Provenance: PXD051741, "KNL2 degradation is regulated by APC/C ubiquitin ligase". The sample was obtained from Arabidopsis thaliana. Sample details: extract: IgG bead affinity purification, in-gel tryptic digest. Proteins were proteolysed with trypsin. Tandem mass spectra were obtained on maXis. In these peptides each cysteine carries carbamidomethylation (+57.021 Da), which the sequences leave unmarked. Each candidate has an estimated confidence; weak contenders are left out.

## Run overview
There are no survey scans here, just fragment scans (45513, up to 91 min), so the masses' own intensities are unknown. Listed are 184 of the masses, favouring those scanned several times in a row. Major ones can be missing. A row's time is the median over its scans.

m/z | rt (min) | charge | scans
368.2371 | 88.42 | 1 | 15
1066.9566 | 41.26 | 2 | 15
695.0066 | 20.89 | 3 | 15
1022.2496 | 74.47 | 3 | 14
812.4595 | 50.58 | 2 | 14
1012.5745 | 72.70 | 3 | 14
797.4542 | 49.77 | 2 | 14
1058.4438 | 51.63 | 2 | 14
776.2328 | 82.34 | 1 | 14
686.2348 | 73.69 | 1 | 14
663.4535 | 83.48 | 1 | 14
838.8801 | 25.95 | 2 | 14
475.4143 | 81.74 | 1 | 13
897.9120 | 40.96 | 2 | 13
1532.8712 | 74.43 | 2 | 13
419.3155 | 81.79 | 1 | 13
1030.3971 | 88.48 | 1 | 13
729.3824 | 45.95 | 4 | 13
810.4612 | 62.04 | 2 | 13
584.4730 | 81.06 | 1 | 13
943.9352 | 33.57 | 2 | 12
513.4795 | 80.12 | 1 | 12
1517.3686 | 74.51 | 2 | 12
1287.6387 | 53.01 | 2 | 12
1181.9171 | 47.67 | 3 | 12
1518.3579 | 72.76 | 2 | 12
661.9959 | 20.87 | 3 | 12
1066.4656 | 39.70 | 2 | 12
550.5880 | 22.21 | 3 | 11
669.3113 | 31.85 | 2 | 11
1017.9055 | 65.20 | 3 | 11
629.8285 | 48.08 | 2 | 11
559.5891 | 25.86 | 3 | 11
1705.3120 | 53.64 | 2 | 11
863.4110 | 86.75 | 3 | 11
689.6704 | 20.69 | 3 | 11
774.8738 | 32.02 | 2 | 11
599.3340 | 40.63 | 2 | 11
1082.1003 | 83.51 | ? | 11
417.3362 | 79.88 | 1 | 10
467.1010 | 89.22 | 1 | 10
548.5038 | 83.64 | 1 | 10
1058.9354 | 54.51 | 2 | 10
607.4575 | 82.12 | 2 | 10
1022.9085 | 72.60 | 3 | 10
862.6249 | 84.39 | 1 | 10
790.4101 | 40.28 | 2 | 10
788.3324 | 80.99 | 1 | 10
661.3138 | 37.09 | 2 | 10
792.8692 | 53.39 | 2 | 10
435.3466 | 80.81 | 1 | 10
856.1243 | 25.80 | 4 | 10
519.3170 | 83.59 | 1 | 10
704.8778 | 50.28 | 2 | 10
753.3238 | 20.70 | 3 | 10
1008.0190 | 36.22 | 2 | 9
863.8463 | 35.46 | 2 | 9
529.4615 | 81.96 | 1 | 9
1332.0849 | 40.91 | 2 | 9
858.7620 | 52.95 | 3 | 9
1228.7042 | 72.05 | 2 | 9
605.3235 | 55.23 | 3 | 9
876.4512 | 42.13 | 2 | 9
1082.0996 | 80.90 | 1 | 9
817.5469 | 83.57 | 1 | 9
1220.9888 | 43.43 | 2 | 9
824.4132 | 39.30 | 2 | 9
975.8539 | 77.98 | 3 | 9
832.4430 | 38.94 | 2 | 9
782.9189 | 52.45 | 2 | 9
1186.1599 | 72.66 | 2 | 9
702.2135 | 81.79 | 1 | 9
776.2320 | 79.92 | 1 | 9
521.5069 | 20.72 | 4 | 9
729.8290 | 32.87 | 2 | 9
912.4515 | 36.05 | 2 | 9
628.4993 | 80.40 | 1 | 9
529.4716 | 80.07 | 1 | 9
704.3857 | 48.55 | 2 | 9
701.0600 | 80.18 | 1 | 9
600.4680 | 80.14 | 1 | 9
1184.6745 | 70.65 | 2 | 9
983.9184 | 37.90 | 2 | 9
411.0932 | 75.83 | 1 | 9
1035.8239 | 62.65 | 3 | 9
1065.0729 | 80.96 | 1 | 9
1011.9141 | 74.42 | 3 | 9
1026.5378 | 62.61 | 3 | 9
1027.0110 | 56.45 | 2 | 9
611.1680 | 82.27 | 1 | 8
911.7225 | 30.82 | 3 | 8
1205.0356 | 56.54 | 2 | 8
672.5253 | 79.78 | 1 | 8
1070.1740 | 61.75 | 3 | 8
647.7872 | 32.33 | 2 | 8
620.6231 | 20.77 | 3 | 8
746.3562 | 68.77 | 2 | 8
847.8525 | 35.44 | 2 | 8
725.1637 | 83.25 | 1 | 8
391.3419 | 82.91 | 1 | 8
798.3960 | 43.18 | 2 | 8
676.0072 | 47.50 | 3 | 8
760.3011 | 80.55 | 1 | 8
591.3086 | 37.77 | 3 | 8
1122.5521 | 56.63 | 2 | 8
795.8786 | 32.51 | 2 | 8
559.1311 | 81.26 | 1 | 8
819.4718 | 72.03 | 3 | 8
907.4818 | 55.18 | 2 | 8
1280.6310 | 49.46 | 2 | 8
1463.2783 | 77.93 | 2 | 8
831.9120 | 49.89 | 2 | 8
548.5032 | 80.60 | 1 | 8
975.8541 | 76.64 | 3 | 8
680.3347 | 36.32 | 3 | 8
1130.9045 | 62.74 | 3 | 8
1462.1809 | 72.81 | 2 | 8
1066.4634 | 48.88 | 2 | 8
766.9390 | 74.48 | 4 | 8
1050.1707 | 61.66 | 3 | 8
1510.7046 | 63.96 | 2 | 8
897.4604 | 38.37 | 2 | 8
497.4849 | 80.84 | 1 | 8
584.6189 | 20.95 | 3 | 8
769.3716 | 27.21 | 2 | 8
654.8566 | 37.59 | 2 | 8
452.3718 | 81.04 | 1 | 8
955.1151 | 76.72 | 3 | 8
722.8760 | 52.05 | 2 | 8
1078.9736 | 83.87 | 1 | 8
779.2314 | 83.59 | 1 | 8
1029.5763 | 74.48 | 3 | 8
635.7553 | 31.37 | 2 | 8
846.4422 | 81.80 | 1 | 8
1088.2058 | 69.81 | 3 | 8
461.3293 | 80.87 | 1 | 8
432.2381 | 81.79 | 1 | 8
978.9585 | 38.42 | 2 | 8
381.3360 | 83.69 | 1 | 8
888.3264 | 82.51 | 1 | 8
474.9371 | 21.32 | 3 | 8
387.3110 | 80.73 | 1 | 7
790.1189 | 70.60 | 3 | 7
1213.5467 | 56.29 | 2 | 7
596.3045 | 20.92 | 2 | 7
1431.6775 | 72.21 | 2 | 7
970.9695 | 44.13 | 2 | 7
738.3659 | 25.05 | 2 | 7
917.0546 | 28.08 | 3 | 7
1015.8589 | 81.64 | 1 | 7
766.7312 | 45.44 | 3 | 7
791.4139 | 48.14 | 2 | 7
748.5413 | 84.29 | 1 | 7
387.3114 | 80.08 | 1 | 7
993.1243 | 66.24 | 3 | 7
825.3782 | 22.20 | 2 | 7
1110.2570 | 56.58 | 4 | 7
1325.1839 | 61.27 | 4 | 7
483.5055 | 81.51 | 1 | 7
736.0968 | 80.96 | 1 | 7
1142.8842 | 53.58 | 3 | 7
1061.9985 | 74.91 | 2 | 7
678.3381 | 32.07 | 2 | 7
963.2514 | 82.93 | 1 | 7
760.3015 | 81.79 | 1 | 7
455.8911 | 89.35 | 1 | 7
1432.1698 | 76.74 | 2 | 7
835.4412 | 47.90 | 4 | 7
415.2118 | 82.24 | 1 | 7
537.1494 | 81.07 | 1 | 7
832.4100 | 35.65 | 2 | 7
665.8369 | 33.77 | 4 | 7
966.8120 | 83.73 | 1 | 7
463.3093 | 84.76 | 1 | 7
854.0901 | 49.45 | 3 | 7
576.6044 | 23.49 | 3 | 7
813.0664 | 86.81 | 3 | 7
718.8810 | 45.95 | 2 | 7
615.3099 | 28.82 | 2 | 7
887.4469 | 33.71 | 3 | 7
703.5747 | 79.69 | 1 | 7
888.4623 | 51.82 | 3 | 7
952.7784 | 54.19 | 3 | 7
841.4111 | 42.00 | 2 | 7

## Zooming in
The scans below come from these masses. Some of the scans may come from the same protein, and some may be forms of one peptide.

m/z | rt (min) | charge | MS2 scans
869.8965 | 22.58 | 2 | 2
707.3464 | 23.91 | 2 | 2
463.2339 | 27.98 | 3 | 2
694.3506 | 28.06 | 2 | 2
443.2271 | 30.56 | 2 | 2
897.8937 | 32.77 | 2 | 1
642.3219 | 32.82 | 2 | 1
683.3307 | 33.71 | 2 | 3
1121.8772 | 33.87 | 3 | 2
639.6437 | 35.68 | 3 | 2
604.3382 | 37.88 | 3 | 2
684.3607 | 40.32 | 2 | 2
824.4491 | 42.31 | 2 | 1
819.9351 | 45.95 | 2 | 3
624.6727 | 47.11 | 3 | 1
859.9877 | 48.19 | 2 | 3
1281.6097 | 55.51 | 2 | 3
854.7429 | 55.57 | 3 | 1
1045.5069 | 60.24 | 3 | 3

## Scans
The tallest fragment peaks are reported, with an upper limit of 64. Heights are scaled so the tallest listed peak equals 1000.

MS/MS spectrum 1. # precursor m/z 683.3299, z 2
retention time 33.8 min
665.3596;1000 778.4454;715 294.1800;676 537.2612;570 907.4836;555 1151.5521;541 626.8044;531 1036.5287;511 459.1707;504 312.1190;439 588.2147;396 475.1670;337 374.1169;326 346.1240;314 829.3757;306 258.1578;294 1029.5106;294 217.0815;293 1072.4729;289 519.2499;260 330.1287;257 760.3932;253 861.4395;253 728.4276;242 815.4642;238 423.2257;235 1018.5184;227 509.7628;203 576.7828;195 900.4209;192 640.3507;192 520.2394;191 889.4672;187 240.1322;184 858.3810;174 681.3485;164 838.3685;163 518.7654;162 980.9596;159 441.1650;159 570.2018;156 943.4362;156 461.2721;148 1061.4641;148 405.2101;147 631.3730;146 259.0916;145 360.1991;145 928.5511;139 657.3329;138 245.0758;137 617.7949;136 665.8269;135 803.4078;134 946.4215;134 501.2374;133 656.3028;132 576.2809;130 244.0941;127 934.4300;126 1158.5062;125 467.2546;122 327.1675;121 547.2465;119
Proposed sequence: (ac)-ATDEEIKNEFK 99%
Source protein: DNA polymerase alpha subunit B (AXX17_At1g61580, A0A178W3X2)
Ion assignments: 217.0815 int TD, 244.0941 int NE, 245.0758 int DE, 259.0916 int EE, 294.1800 y2, 312.1190 b3-18, 330.1287 b3, 346.1240 int TDE, 374.1169 int DEE, 405.2101 y3-18, 423.2257 y3, 441.1650 b4-18, 459.1707 b4, 475.1670 int TDEE, 509.7628 y8-18^2, 518.7654 y8^2, 519.2499 y4-18, 520.2394 y4-17, 537.2612 y4, 570.2018 b5-18, 576.2809 y9^2, 588.2147 b5, 617.7949 y10-18^2, 626.8044 y10^2, 665.3596 y5, 778.4454 y6, 889.4672 y7-18, 907.4836 y7, 943.4362 b8, 1018.5184 y8-18, 1036.5287 y8, 1072.4729 b9, 1151.5521 y9

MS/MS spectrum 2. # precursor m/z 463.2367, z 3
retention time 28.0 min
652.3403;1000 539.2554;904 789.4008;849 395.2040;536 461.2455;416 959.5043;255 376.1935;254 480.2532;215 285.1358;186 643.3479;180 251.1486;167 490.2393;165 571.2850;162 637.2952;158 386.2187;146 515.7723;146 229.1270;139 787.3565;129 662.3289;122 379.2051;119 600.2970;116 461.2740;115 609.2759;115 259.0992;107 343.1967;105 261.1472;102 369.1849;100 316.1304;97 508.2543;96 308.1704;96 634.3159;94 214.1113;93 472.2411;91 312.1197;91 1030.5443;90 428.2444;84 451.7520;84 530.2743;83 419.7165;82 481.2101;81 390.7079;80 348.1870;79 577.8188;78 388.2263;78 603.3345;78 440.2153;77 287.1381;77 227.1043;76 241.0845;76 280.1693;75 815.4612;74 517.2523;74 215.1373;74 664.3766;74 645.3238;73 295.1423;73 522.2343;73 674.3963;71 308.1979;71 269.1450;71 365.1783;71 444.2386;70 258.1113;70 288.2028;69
Proposed sequence: VEEAGLHLYSNR 99%
Source protein: DNA polymerase alpha subunit B (AXX17_At1g61580, A0A178W3X2)
Ion assignments: 251.1486 int LH, 308.1704 int GLH, 376.1935 y3, 379.2051 int AGLH, 395.2040 y6^2, 451.7520 y7^2, 480.2532 y8^2, 515.7723 y9^2, 522.2343 y4-17, 539.2554 y4, 571.2850 y10-18^2, 652.3403 y5, 789.4008 y6, 959.5043 y8, 1030.5443 y9

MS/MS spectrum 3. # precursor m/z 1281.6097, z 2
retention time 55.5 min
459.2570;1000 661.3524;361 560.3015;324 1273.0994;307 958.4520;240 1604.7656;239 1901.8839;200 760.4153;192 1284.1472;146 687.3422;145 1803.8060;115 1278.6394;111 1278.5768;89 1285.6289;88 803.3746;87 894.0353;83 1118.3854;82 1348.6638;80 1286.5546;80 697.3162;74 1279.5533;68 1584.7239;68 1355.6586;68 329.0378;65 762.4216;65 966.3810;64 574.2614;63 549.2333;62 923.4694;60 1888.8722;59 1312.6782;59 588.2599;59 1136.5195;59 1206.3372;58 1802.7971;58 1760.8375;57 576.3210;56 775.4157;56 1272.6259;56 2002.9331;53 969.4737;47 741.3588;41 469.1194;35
Proposed sequence: DVDMLLDGVQEDTEEIVTTPTNK 90%
Source protein: DNA polymerase alpha subunit B (AXX17_At1g61580, A0A178W3X2)
Ion assignments: 459.2570 y4, 560.3015 y5, 574.2614 b5, 661.3524 y6, 687.3422 b6, 760.4153 y7, 958.4520 b9, 1272.6259 p-18^2, 1273.0994 p-17^2, 1604.7656 y14, 1760.8375 y16, 1802.7971 b16, 1803.8060 b16 isotope, 1901.8839 b17, 2002.9331 b18

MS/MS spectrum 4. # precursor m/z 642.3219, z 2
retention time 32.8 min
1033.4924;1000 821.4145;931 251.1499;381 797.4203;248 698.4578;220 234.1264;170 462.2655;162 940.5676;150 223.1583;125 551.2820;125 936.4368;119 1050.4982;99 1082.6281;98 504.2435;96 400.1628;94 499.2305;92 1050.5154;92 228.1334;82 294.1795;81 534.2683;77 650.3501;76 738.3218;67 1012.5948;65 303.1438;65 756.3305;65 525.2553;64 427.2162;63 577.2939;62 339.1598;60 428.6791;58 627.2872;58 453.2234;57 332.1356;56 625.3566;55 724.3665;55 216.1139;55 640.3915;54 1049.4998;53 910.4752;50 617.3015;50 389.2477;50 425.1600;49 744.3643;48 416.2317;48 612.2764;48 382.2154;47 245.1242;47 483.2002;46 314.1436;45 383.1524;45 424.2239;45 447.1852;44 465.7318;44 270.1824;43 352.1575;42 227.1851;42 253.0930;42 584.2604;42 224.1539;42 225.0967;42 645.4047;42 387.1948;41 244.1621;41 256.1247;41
Proposed sequence: LHPDPFDSISR 99%
Source protein: DNA polymerase alpha subunit B (AXX17_At1g61580, A0A178W3X2)
Ion assignments: 223.1583 a2, 245.1242 y2-17, 251.1499 b2, 447.1852 int PFDS, 462.2655 y4, 577.2939 y5, 724.3665 y6, 821.4145 y7, 936.4368 y8, 1033.4924 y9

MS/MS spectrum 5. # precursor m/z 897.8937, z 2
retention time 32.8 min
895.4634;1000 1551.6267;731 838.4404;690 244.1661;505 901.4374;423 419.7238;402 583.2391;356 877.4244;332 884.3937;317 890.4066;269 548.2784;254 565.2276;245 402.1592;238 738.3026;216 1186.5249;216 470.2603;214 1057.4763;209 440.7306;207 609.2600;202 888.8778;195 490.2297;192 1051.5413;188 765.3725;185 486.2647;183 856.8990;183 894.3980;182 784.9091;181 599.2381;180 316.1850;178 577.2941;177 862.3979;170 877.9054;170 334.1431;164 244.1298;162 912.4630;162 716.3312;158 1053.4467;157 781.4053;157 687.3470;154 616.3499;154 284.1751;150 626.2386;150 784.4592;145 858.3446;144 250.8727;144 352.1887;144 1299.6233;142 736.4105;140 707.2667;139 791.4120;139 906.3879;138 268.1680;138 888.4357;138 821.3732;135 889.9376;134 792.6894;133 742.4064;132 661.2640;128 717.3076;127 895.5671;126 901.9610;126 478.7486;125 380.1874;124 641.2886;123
Proposed sequence: NDEHLESVEGYYDPK 90%
Source protein: Jacalin-related lectin 17 (JAL17, O80736)
Ion assignments: 244.1661 y2, 609.2600 b5, 738.3026 b6, 888.8778 p-18^2, 906.3879 b8-18, 1053.4467 b9, 1057.4763 y9, 1186.5249 y10, 1299.6233 y11, 1551.6267 b13

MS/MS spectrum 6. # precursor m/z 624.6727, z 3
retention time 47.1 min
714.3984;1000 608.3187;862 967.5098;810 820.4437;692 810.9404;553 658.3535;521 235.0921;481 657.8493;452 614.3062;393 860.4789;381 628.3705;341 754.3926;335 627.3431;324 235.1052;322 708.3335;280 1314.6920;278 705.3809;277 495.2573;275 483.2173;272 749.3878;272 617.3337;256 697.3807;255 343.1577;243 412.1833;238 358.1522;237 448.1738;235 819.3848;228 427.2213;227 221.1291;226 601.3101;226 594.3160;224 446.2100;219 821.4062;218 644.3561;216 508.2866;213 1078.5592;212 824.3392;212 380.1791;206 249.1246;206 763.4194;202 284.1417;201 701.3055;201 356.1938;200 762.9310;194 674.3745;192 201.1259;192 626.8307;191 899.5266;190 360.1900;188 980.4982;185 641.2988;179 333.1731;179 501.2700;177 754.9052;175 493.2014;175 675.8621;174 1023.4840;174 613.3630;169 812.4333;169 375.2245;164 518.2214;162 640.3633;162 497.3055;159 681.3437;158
Proposed sequence: IGEMLHQIGVHVLPITD 90%
Source protein: Jacalin-related lectin 17 (JAL17, O80736)
Ion assignments: 235.0921 y2, 427.2213 y4-18, 608.3187 b11^2, 657.8493 b12^2, 658.3535 b12^2 isotope, 681.3437 b6, 705.3809 b13-18^2, 714.3984 b13^2, 762.9310 b14^2, 810.9404 b15-17^2, 1078.5592 b10, 1314.6920 b12

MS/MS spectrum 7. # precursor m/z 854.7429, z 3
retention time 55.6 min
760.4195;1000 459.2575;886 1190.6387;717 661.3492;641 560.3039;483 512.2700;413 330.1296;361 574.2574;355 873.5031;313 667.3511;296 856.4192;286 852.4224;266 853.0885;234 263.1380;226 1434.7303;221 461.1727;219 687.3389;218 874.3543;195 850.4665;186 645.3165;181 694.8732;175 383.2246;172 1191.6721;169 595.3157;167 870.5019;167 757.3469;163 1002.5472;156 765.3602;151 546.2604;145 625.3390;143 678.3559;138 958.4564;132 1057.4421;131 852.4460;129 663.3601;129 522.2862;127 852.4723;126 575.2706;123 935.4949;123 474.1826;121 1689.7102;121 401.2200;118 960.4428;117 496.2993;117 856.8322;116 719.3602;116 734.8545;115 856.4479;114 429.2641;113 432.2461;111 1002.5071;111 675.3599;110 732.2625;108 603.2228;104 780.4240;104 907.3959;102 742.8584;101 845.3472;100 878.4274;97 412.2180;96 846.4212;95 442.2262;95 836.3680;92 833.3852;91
The same neutral mass as scan 3, in a different charge state and at about the same time. Shared peaks include scan 3's b5, b6, b9, y4, y5, y6 and y7.
Proposed sequence: DVDMLLDGVQEDTEEIVTTPTNK 99%
Source protein: DNA polymerase alpha subunit B (AXX17_At1g61580, A0A178W3X2)
Ion assignments: 330.1296 b3, 442.2262 y4-17, 459.2575 y4, 461.1727 b4, 474.1826 int QEDT, 546.2604 a5, 560.3039 y5, 574.2574 b5, 661.3492 y6, 687.3389 b6, 760.4195 y7, 852.4224 y15^2, 873.5031 y8, 958.4564 b9, 1002.5472 y9, 1689.7102 b15

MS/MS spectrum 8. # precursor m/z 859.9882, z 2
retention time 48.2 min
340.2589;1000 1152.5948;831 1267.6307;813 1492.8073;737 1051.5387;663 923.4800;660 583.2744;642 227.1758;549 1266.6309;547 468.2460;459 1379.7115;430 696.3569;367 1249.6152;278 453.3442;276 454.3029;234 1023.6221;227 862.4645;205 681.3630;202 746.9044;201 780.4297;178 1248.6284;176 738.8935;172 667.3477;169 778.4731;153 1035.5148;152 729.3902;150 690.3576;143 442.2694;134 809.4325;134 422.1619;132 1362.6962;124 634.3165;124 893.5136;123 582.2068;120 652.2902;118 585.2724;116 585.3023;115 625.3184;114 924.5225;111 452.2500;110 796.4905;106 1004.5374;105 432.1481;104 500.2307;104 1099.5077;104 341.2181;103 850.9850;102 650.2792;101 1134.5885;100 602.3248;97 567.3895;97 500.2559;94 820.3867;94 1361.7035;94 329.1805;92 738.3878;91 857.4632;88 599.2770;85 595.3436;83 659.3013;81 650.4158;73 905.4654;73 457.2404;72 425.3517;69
Proposed sequence: LILLNTQNLIDGYTK 99%
Source protein: L-ascorbate oxidase (AN1_LOCUS22906, A0A654G353)
Ion assignments: 227.1758 b2, 329.1805 int LNT, 340.2589 b3, 341.2181 int LLN, 425.3517 a4, 442.2694 int LLNT, 453.3442 b4, 454.3029 int ILLN, 457.2404 int LNTQ, 468.2460 y4, 567.3895 b5, 583.2744 y5, 625.3184 y11-17^2, 650.4158 b6-18, 681.3630 y12-18^2, 690.3576 y12^2, 696.3569 y6, 738.3878 y13-17^2, 746.9044 y13^2, 778.4731 b7-18, 796.4905 b7, 809.4325 y7, 850.9850 p-18^2, 893.5136 b8-17, 905.4654 y8-18, 923.4800 y8, 1023.6221 b9, 1051.5387 y9, 1134.5885 y10-18, 1152.5948 y10, 1248.6284 y11-18, 1249.6152 y11-17, 1266.6309 y11, 1267.6307 y11 isotope, 1361.7035 y12-18, 1362.6962 y12-17, 1379.7115 y12, 1492.8073 y13

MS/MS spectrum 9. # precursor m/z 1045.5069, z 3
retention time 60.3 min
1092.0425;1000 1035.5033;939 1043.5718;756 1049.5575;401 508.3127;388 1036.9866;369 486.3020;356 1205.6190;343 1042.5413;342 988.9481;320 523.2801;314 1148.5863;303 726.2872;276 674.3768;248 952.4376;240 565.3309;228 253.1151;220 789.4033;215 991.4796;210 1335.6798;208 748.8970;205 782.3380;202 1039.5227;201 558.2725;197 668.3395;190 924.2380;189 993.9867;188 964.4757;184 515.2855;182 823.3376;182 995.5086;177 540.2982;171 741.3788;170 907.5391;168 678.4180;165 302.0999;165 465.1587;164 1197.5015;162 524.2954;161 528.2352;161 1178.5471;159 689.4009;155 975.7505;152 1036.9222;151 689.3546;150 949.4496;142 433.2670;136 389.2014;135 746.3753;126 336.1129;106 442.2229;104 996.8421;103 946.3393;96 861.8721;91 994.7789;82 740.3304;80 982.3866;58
Proposed sequence: YDGEFNLLLSDWWHEAIPSQELGLSSK 85% / anything else 15%
Source protein: L-ascorbate oxidase (AN1_LOCUS22906, A0A654G353)
Ion assignments: 302.0999 int DGE, 336.1129 b3, 465.1587 b4, 523.2801 y10^2, 726.2872 b6, 952.4376 b8, 988.9481 b16^2, 1035.5033 y18^2, 1036.9866 b17-17^2, 1039.5227 p-18^3, 1092.0425 y19^2, 1148.5863 y20^2, 1335.6798 y23^2

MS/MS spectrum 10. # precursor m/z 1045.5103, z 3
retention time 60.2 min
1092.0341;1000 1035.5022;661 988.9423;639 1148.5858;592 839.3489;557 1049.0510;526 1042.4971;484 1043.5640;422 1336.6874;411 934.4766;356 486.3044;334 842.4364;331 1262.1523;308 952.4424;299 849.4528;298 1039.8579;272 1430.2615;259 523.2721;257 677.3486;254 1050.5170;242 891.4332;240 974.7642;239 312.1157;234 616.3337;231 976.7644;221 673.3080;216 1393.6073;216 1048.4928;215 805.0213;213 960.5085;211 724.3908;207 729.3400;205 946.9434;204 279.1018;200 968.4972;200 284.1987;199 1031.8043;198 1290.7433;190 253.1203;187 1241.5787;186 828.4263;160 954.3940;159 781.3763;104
Same precursor as scan 9 and at about the same time. Recurring here: scan 9's b8, b16^2, y10^2, y18^2, y19^2 and y20^2.
Proposed sequence: YDGEFNLLLSDWWHEAIPSQELGLSSK 90%
Source protein: L-ascorbate oxidase (AN1_LOCUS22906, A0A654G353)
Ion assignments: 279.1018 b2, 284.1987 int LGL, 523.2721 y10^2, 839.3489 b7, 934.4766 y16^2, 952.4424 b8, 988.9423 b16^2, 1035.5022 y18^2, 1048.4928 b9-17, 1092.0341 y19^2, 1148.5858 y20^2, 1262.1523 y22^2

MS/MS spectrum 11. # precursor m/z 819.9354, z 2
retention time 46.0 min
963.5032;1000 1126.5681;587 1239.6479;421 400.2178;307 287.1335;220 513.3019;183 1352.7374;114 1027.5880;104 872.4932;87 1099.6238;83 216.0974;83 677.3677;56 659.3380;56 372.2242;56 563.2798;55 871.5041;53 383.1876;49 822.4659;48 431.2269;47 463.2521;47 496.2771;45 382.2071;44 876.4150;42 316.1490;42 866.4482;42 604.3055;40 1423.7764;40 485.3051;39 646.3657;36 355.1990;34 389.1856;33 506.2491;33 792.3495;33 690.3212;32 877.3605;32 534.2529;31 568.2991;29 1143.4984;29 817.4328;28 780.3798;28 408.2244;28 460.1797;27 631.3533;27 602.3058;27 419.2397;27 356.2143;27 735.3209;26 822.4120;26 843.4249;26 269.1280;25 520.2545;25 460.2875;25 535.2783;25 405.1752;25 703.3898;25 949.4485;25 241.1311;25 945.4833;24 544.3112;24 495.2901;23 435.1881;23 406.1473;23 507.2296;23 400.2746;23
Proposed sequence: NTAILYPYGWTAIR 99%
Source protein: L-ascorbate oxidase (AN1_LOCUS22906, A0A654G353)
Ion assignments: 216.0974 b2, 287.1335 b3, 372.2242 a4, 382.2071 b4-18, 383.1876 b4-17, 400.2178 b4, 460.2875 y4, 485.3051 a5, 495.2901 b5-18, 496.2771 b5-17, 513.3019 b5, 646.3657 y5, 659.3380 b6-17, 703.3898 y6, 866.4482 y7, 945.4833 y8-18, 963.5032 y8, 1126.5681 y9, 1239.6479 y10, 1352.7374 y11, 1423.7764 y12

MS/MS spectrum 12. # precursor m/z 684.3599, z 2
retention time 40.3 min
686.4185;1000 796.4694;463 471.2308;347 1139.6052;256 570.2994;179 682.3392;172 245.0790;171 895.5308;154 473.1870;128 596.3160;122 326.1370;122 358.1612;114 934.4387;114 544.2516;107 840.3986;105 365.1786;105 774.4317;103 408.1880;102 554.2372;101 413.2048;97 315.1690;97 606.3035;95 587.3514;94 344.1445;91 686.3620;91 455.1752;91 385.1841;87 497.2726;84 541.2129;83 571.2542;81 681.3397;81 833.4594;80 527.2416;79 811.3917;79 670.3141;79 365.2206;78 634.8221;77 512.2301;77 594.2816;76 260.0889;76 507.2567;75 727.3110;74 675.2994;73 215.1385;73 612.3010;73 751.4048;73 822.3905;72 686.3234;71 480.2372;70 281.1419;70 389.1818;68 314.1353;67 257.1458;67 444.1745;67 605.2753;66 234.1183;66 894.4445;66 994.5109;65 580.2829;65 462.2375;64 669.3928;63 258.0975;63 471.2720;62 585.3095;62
Proposed sequence: not identified

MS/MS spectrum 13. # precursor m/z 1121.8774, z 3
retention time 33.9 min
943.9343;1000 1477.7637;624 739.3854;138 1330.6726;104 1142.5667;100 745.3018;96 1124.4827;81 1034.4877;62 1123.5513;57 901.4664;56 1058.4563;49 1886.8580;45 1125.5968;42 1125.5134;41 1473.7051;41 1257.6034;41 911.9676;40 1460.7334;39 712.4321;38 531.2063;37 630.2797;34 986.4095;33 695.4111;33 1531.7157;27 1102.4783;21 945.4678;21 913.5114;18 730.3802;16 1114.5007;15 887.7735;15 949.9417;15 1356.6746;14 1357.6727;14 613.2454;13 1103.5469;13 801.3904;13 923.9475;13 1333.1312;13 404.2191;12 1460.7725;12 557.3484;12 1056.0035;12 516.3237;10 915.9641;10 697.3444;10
Proposed sequence: unknown

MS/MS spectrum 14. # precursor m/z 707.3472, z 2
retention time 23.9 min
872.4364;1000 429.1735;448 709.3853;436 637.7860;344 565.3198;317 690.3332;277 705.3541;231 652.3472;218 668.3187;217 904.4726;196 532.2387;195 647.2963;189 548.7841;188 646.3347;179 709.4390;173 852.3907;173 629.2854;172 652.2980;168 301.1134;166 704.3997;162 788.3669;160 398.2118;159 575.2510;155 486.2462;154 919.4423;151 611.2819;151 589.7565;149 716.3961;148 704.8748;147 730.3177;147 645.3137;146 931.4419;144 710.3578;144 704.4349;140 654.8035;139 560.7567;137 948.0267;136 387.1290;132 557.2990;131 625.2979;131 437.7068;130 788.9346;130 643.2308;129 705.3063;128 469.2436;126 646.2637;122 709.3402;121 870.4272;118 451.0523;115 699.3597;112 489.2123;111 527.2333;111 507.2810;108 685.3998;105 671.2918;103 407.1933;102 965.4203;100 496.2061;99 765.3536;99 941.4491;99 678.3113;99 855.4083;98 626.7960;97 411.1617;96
Proposed sequence: DGQQIYGSPHGVR 99%
Source protein: Jacalin-related lectin 17 (JAL17, O80736)
Ion assignments: 301.1134 b3, 411.1617 b4-18, 429.1735 b4, 548.7841 y10-17^2, 557.2990 y10^2, 565.3198 y5, 611.2819 b12-18^2, 652.3472 y6, 705.3063 b6, 709.3853 y7, 855.4083 y8-17, 872.4364 y8

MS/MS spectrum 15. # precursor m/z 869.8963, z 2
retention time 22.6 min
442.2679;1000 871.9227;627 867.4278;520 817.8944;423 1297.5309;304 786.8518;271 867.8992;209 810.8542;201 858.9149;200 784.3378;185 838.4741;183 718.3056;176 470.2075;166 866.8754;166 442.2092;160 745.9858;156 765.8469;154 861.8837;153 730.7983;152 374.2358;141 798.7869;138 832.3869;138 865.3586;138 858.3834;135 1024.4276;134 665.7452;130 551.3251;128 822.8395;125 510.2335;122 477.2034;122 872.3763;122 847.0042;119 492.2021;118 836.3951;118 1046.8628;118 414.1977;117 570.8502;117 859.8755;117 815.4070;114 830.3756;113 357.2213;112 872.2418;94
Proposed sequence: SSGHTNPDDISADPPTK 25% / anything else 75%
Source protein: CDT1A (AXX17_At2g27470, A0A178VV32), if the peptide is right
Ion assignments: 442.2679 y4, 470.2075 b5, 1024.4276 b10, 1297.5309 b13

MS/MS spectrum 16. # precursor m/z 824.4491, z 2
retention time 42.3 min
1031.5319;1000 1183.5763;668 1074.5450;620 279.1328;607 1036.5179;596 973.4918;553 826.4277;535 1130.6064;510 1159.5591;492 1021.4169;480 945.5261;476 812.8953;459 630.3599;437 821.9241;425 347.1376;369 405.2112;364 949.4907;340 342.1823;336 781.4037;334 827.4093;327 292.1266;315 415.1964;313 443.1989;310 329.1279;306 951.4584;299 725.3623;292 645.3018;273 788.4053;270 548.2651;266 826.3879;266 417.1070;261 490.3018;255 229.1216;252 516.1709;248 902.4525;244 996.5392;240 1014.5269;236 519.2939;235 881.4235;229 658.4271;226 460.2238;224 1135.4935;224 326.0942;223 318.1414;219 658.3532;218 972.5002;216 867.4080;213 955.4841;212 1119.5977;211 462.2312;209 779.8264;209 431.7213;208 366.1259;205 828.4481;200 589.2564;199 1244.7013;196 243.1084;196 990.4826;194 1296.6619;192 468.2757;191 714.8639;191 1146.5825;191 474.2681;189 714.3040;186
Proposed sequence: SGFILVEEDEILKR 90%
Source protein: DNA polymerase alpha subunit B (AXX17_At1g61580, A0A178W3X2)
Ion assignments: 292.1266 b3, 405.2112 b4, 658.4271 y5, 990.4826 b9, 1014.5269 y8-17, 1031.5319 y8, 1130.6064 y9

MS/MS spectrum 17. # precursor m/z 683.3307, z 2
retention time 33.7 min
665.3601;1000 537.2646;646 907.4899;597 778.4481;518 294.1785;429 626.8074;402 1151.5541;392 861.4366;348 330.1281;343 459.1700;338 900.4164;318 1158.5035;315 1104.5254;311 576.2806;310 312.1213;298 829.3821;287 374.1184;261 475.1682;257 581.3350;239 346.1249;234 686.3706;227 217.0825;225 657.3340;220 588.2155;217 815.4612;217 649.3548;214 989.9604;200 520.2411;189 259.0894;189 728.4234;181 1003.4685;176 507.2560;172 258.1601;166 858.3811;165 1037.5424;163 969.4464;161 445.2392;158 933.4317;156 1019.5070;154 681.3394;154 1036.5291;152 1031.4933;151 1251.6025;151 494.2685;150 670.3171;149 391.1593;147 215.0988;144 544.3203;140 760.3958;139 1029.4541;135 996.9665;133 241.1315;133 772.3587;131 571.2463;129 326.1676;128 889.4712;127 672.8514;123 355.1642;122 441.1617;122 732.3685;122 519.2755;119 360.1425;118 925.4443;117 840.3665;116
Same precursor as scan 1 and at about the same time. Shared peaks include scan 1's y4, y5, y6, y7, y8, y9, y9^2 and y10^2.
Proposed sequence: (ac)-ATDEEIKNEFK 99%
Source protein: DNA polymerase alpha subunit B (AXX17_At1g61580, A0A178W3X2)
Ion assignments: 215.0988 b2, 217.0825 int TD, 259.0894 int EE, 294.1785 y2, 312.1213 b3-18, 330.1281 b3, 346.1249 int TDE, 374.1184 int DEE, 391.1593 int NEF, 441.1617 b4-18, 445.2392 y7-18^2, 459.1700 b4, 475.1682 int TDEE, 520.2411 y4-17, 537.2646 y4, 576.2806 y9^2, 588.2155 b5, 626.8074 y10^2, 665.3601 y5, 778.4481 y6, 829.3821 b7, 889.4712 y7-18, 907.4899 y7, 1019.5070 y8-17, 1036.5291 y8, 1151.5541 y9

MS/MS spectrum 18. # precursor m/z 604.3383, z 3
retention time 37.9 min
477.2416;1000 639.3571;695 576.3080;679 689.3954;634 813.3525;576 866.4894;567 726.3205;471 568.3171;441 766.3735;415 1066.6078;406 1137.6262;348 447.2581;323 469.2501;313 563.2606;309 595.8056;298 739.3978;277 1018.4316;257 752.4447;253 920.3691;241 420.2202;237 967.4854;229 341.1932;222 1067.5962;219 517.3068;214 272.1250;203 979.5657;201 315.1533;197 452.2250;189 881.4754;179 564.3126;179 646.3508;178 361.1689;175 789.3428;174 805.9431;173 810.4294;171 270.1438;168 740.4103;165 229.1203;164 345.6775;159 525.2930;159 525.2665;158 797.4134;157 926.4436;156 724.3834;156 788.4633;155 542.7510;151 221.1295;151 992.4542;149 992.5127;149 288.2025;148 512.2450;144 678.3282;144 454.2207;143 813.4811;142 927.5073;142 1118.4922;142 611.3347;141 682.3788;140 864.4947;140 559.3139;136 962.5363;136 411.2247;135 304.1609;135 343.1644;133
Proposed sequence: LSSTTALASLNLAVQGHK 99%
Source protein: L-ascorbate oxidase (AN1_LOCUS22906, A0A654G353)
Ion assignments: 270.1438 b3-18, 341.1932 y3, 361.1689 int STTA, 452.2250 y4-17, 469.2501 y4, 525.2930 y10-17^2, 568.3171 y5, 639.3571 y6, 752.4447 y7, 805.9431 y16^2, 866.4894 y8, 927.5073 b10-18, 962.5363 y9-17, 979.5657 y9, 1066.6078 y10, 1137.6262 y11
Another precursor seems to contribute: IINEPTAAALSYGMNNK (3+), giving 563.2606 y5, 726.3205 y6, 739.3978 b7, 810.4294 b8, 813.3525 y7, 881.4754 b9, 926.4436 y8

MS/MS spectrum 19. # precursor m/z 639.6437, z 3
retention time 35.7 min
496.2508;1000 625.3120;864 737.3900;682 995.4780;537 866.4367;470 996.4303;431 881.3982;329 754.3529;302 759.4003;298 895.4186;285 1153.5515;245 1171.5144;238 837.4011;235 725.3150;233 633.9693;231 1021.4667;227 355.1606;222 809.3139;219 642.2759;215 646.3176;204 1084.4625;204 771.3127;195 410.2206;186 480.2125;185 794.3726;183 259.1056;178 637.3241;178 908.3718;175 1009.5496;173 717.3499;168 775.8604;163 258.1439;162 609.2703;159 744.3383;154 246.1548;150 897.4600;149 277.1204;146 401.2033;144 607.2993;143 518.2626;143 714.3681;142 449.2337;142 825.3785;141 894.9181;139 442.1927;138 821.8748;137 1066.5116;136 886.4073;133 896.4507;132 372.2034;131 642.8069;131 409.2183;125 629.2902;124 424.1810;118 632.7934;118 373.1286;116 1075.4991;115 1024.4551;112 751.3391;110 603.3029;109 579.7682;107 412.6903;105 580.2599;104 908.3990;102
Proposed sequence: KDDMDGFVLHLQNEQK 99%
Source protein: DNA polymerase alpha subunit B (AXX17_At1g61580, A0A178W3X2)
Ion assignments: 258.1439 y2-17, 518.2626 y4, 579.7682 b10^2, 629.2902 y5-17, 633.9693 p-17^3, 646.3176 y5, 714.3681 y12^2, 759.4003 y6, 809.3139 b7, 821.8748 b14^2, 837.4011 y14^2, 886.4073 y15-17^2, 894.9181 y15^2, 895.4186 y15^2 isotope, 896.4507 y7, 897.4600 y7 isotope, 908.3718 b8, 1009.5496 y8, 1021.4667 b9

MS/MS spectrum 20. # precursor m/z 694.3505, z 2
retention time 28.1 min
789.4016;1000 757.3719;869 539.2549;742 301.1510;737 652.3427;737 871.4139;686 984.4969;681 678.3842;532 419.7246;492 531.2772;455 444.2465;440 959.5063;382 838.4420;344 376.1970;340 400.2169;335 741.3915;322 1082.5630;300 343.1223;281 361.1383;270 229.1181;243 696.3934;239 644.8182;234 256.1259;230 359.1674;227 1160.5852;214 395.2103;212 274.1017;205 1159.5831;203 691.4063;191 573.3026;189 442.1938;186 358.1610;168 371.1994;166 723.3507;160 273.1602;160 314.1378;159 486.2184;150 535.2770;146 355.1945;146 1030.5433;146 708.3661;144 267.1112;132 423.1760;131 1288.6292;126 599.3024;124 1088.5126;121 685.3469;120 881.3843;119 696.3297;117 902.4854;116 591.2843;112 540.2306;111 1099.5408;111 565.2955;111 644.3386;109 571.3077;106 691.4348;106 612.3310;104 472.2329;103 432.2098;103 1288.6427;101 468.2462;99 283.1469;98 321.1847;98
Same neutral mass as scan 2, at another charge and at about the same time. Shared peaks include that scan's y3, y4, y5, y6, y8 and y9.
Proposed sequence: VEEAGLHLYSNR 99%
Source protein: DNA polymerase alpha subunit B (AXX17_At1g61580, A0A178W3X2)
Ion assignments: 229.1181 b2, 358.1610 b3, 359.1674 y3-17, 376.1970 y3, 486.2184 b5, 539.2549 y4, 571.3077 a6, 599.3024 b6, 644.8182 y11^2, 652.3427 y5, 685.3469 p-18^2, 789.4016 y6, 902.4854 y7, 959.5063 y8, 1030.5433 y9, 1099.5408 b10, 1159.5831 y10, 1160.5852 y10 isotope, 1288.6292 y11

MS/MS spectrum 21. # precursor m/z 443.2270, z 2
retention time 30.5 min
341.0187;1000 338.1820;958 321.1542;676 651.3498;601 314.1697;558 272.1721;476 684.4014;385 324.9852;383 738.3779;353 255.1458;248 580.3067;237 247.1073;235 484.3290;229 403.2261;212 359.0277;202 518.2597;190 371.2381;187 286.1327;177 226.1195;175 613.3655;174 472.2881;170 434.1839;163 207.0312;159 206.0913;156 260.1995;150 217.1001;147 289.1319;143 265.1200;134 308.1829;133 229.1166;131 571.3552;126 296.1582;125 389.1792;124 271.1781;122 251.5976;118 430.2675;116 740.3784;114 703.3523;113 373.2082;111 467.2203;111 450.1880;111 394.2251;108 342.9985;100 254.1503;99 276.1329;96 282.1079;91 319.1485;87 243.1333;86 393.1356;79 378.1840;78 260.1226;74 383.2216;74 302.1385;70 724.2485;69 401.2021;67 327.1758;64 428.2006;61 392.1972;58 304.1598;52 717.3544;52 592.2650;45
Proposed sequence: FSALEYR 90%
Source protein: DNA polymerase alpha subunit B (AXX17_At1g61580, A0A178W3X2)
Ion assignments: 217.1001 b2-18, 296.1582 int ALE-18, 314.1697 int ALE, 321.1542 y2-17, 338.1820 y2, 401.2021 int SALE, 467.2203 y3, 580.3067 y4, 651.3498 y5, 738.3779 y6

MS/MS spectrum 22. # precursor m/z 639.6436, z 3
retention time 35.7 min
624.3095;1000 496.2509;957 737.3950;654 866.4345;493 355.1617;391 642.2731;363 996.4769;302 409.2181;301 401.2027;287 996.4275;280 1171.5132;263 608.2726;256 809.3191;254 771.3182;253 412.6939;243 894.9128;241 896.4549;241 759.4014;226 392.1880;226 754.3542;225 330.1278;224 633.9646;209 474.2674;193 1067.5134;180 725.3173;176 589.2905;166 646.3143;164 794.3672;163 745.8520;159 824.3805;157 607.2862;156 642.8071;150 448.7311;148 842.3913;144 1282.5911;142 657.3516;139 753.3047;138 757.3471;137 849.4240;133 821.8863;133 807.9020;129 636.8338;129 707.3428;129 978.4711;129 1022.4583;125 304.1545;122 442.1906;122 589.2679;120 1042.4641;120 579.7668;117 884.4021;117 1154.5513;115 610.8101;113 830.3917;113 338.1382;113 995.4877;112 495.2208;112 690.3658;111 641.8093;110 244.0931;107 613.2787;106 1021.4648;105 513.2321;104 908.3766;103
The same precursor as scan 19 and at about the same time. The peaks in common include that scan's b8, b9, b10^2, b14^2, y5, y6, y7 and y15^2.
Proposed sequence: KDDMDGFVLHLQNEQK 99%
Source protein: DNA polymerase alpha subunit B (AXX17_At1g61580, A0A178W3X2)
Ion assignments: 448.7311 y7^2, 579.7668 b10^2, 633.9646 p-17^3, 646.3143 y5, 757.3471 b13^2, 759.4014 y6, 809.3191 b7, 821.8863 b14^2, 894.9128 y15^2, 896.4549 y7, 908.3766 b8, 1021.4648 b9

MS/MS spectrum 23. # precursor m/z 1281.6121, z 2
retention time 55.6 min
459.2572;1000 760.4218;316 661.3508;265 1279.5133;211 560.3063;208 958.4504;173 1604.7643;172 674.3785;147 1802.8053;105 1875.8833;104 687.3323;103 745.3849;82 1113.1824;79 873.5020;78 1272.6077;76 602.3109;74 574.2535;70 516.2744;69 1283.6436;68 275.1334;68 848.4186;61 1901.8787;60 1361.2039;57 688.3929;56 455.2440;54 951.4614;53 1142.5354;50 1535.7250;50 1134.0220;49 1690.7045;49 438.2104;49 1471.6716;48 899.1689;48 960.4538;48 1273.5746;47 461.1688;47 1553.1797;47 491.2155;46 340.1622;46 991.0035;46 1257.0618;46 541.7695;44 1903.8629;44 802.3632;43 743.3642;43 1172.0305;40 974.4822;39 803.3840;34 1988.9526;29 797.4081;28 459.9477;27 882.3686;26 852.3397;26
Same neutral mass as scan 7, in a different charge state and at about the same time. Recurring here: scan 7's b5, b6, b9, y4, y5, y6, y7 and y8.
Proposed sequence: DVDMLLDGVQEDTEEIVTTPTNK 90%
Source protein: DNA polymerase alpha subunit B (AXX17_At1g61580, A0A178W3X2)
Ion assignments: 459.2572 y4, 461.1688 b4, 560.3063 y5, 574.2535 b5, 661.3508 y6, 687.3323 b6, 760.4218 y7, 802.3632 b7, 873.5020 y8, 958.4504 b9, 1272.6077 p-18^2, 1604.7643 y14, 1802.8053 b16, 1875.8833 y17, 1901.8787 b17, 1988.9526 y18

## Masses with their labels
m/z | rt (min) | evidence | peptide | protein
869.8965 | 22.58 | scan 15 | SSGHTNPDDISADPPTK (only a guess) | CDT1A (A0A178VV32), if the peptide is right
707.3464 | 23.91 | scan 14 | DGQQIYGSPHGVR | JAL17
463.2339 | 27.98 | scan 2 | VEEAGLHLYSNR | DNA polymerase alpha subunit B (A0A178W3X2)
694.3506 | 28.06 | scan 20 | VEEAGLHLYSNR | DNA polymerase alpha subunit B (A0A178W3X2)
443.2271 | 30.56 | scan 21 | FSALEYR | DNA polymerase alpha subunit B (A0A178W3X2)
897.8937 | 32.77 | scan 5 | NDEHLESVEGYYDPK | JAL17
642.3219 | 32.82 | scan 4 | LHPDPFDSISR | DNA polymerase alpha subunit B (A0A178W3X2)
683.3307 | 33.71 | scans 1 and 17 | (ac)-ATDEEIKNEFK | DNA polymerase alpha subunit B (A0A178W3X2)
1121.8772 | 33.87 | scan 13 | not assigned | -
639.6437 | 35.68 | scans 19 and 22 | KDDMDGFVLHLQNEQK | DNA polymerase alpha subunit B (A0A178W3X2)
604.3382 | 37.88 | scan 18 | LSSTTALASLNLAVQGHK | L-ascorbate oxidase (A0A654G353)
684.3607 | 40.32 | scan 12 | not assigned | -
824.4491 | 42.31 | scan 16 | SGFILVEEDEILKR | DNA polymerase alpha subunit B (A0A178W3X2)
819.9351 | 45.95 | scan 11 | NTAILYPYGWTAIR | L-ascorbate oxidase (A0A654G353)
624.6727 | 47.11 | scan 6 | IGEMLHQIGVHVLPITD | JAL17
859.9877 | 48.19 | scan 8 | LILLNTQNLIDGYTK | L-ascorbate oxidase (A0A654G353)
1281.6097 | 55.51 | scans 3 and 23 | DVDMLLDGVQEDTEEIVTTPTNK | DNA polymerase alpha subunit B (A0A178W3X2)
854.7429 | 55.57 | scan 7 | DVDMLLDGVQEDTEEIVTTPTNK | DNA polymerase alpha subunit B (A0A178W3X2)
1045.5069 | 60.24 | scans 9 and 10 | YDGEFNLLLSDWWHEAIPSQELGLSSK | L-ascorbate oxidase (A0A654G353)

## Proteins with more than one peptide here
- Scans 1, 2, 3, 4, 7, 16, 17, 19, 20, 21, 22 and 23: 7 peptides of DNA polymerase alpha subunit B (AXX17_At1g61580, A0A178W3X2). These scans cover residues 2-12, 14-27, 62-77, 83-117, 121-131 and 218-224 of its 620 residues.
- Scans 5, 6 and 14: 3 peptides of Jacalin-related lectin 17 (JAL17, O80736). These scans cover residues 76-90, 196-208 and 582-598 of its 598 residues.
- Scans 8, 9, 10, 11 and 18: 4 peptides of L-ascorbate oxidase (AN1_LOCUS22906, A0A654G353). These scans cover residues 169-195, 256-273, 385-399 and 520-533 of its 590 residues.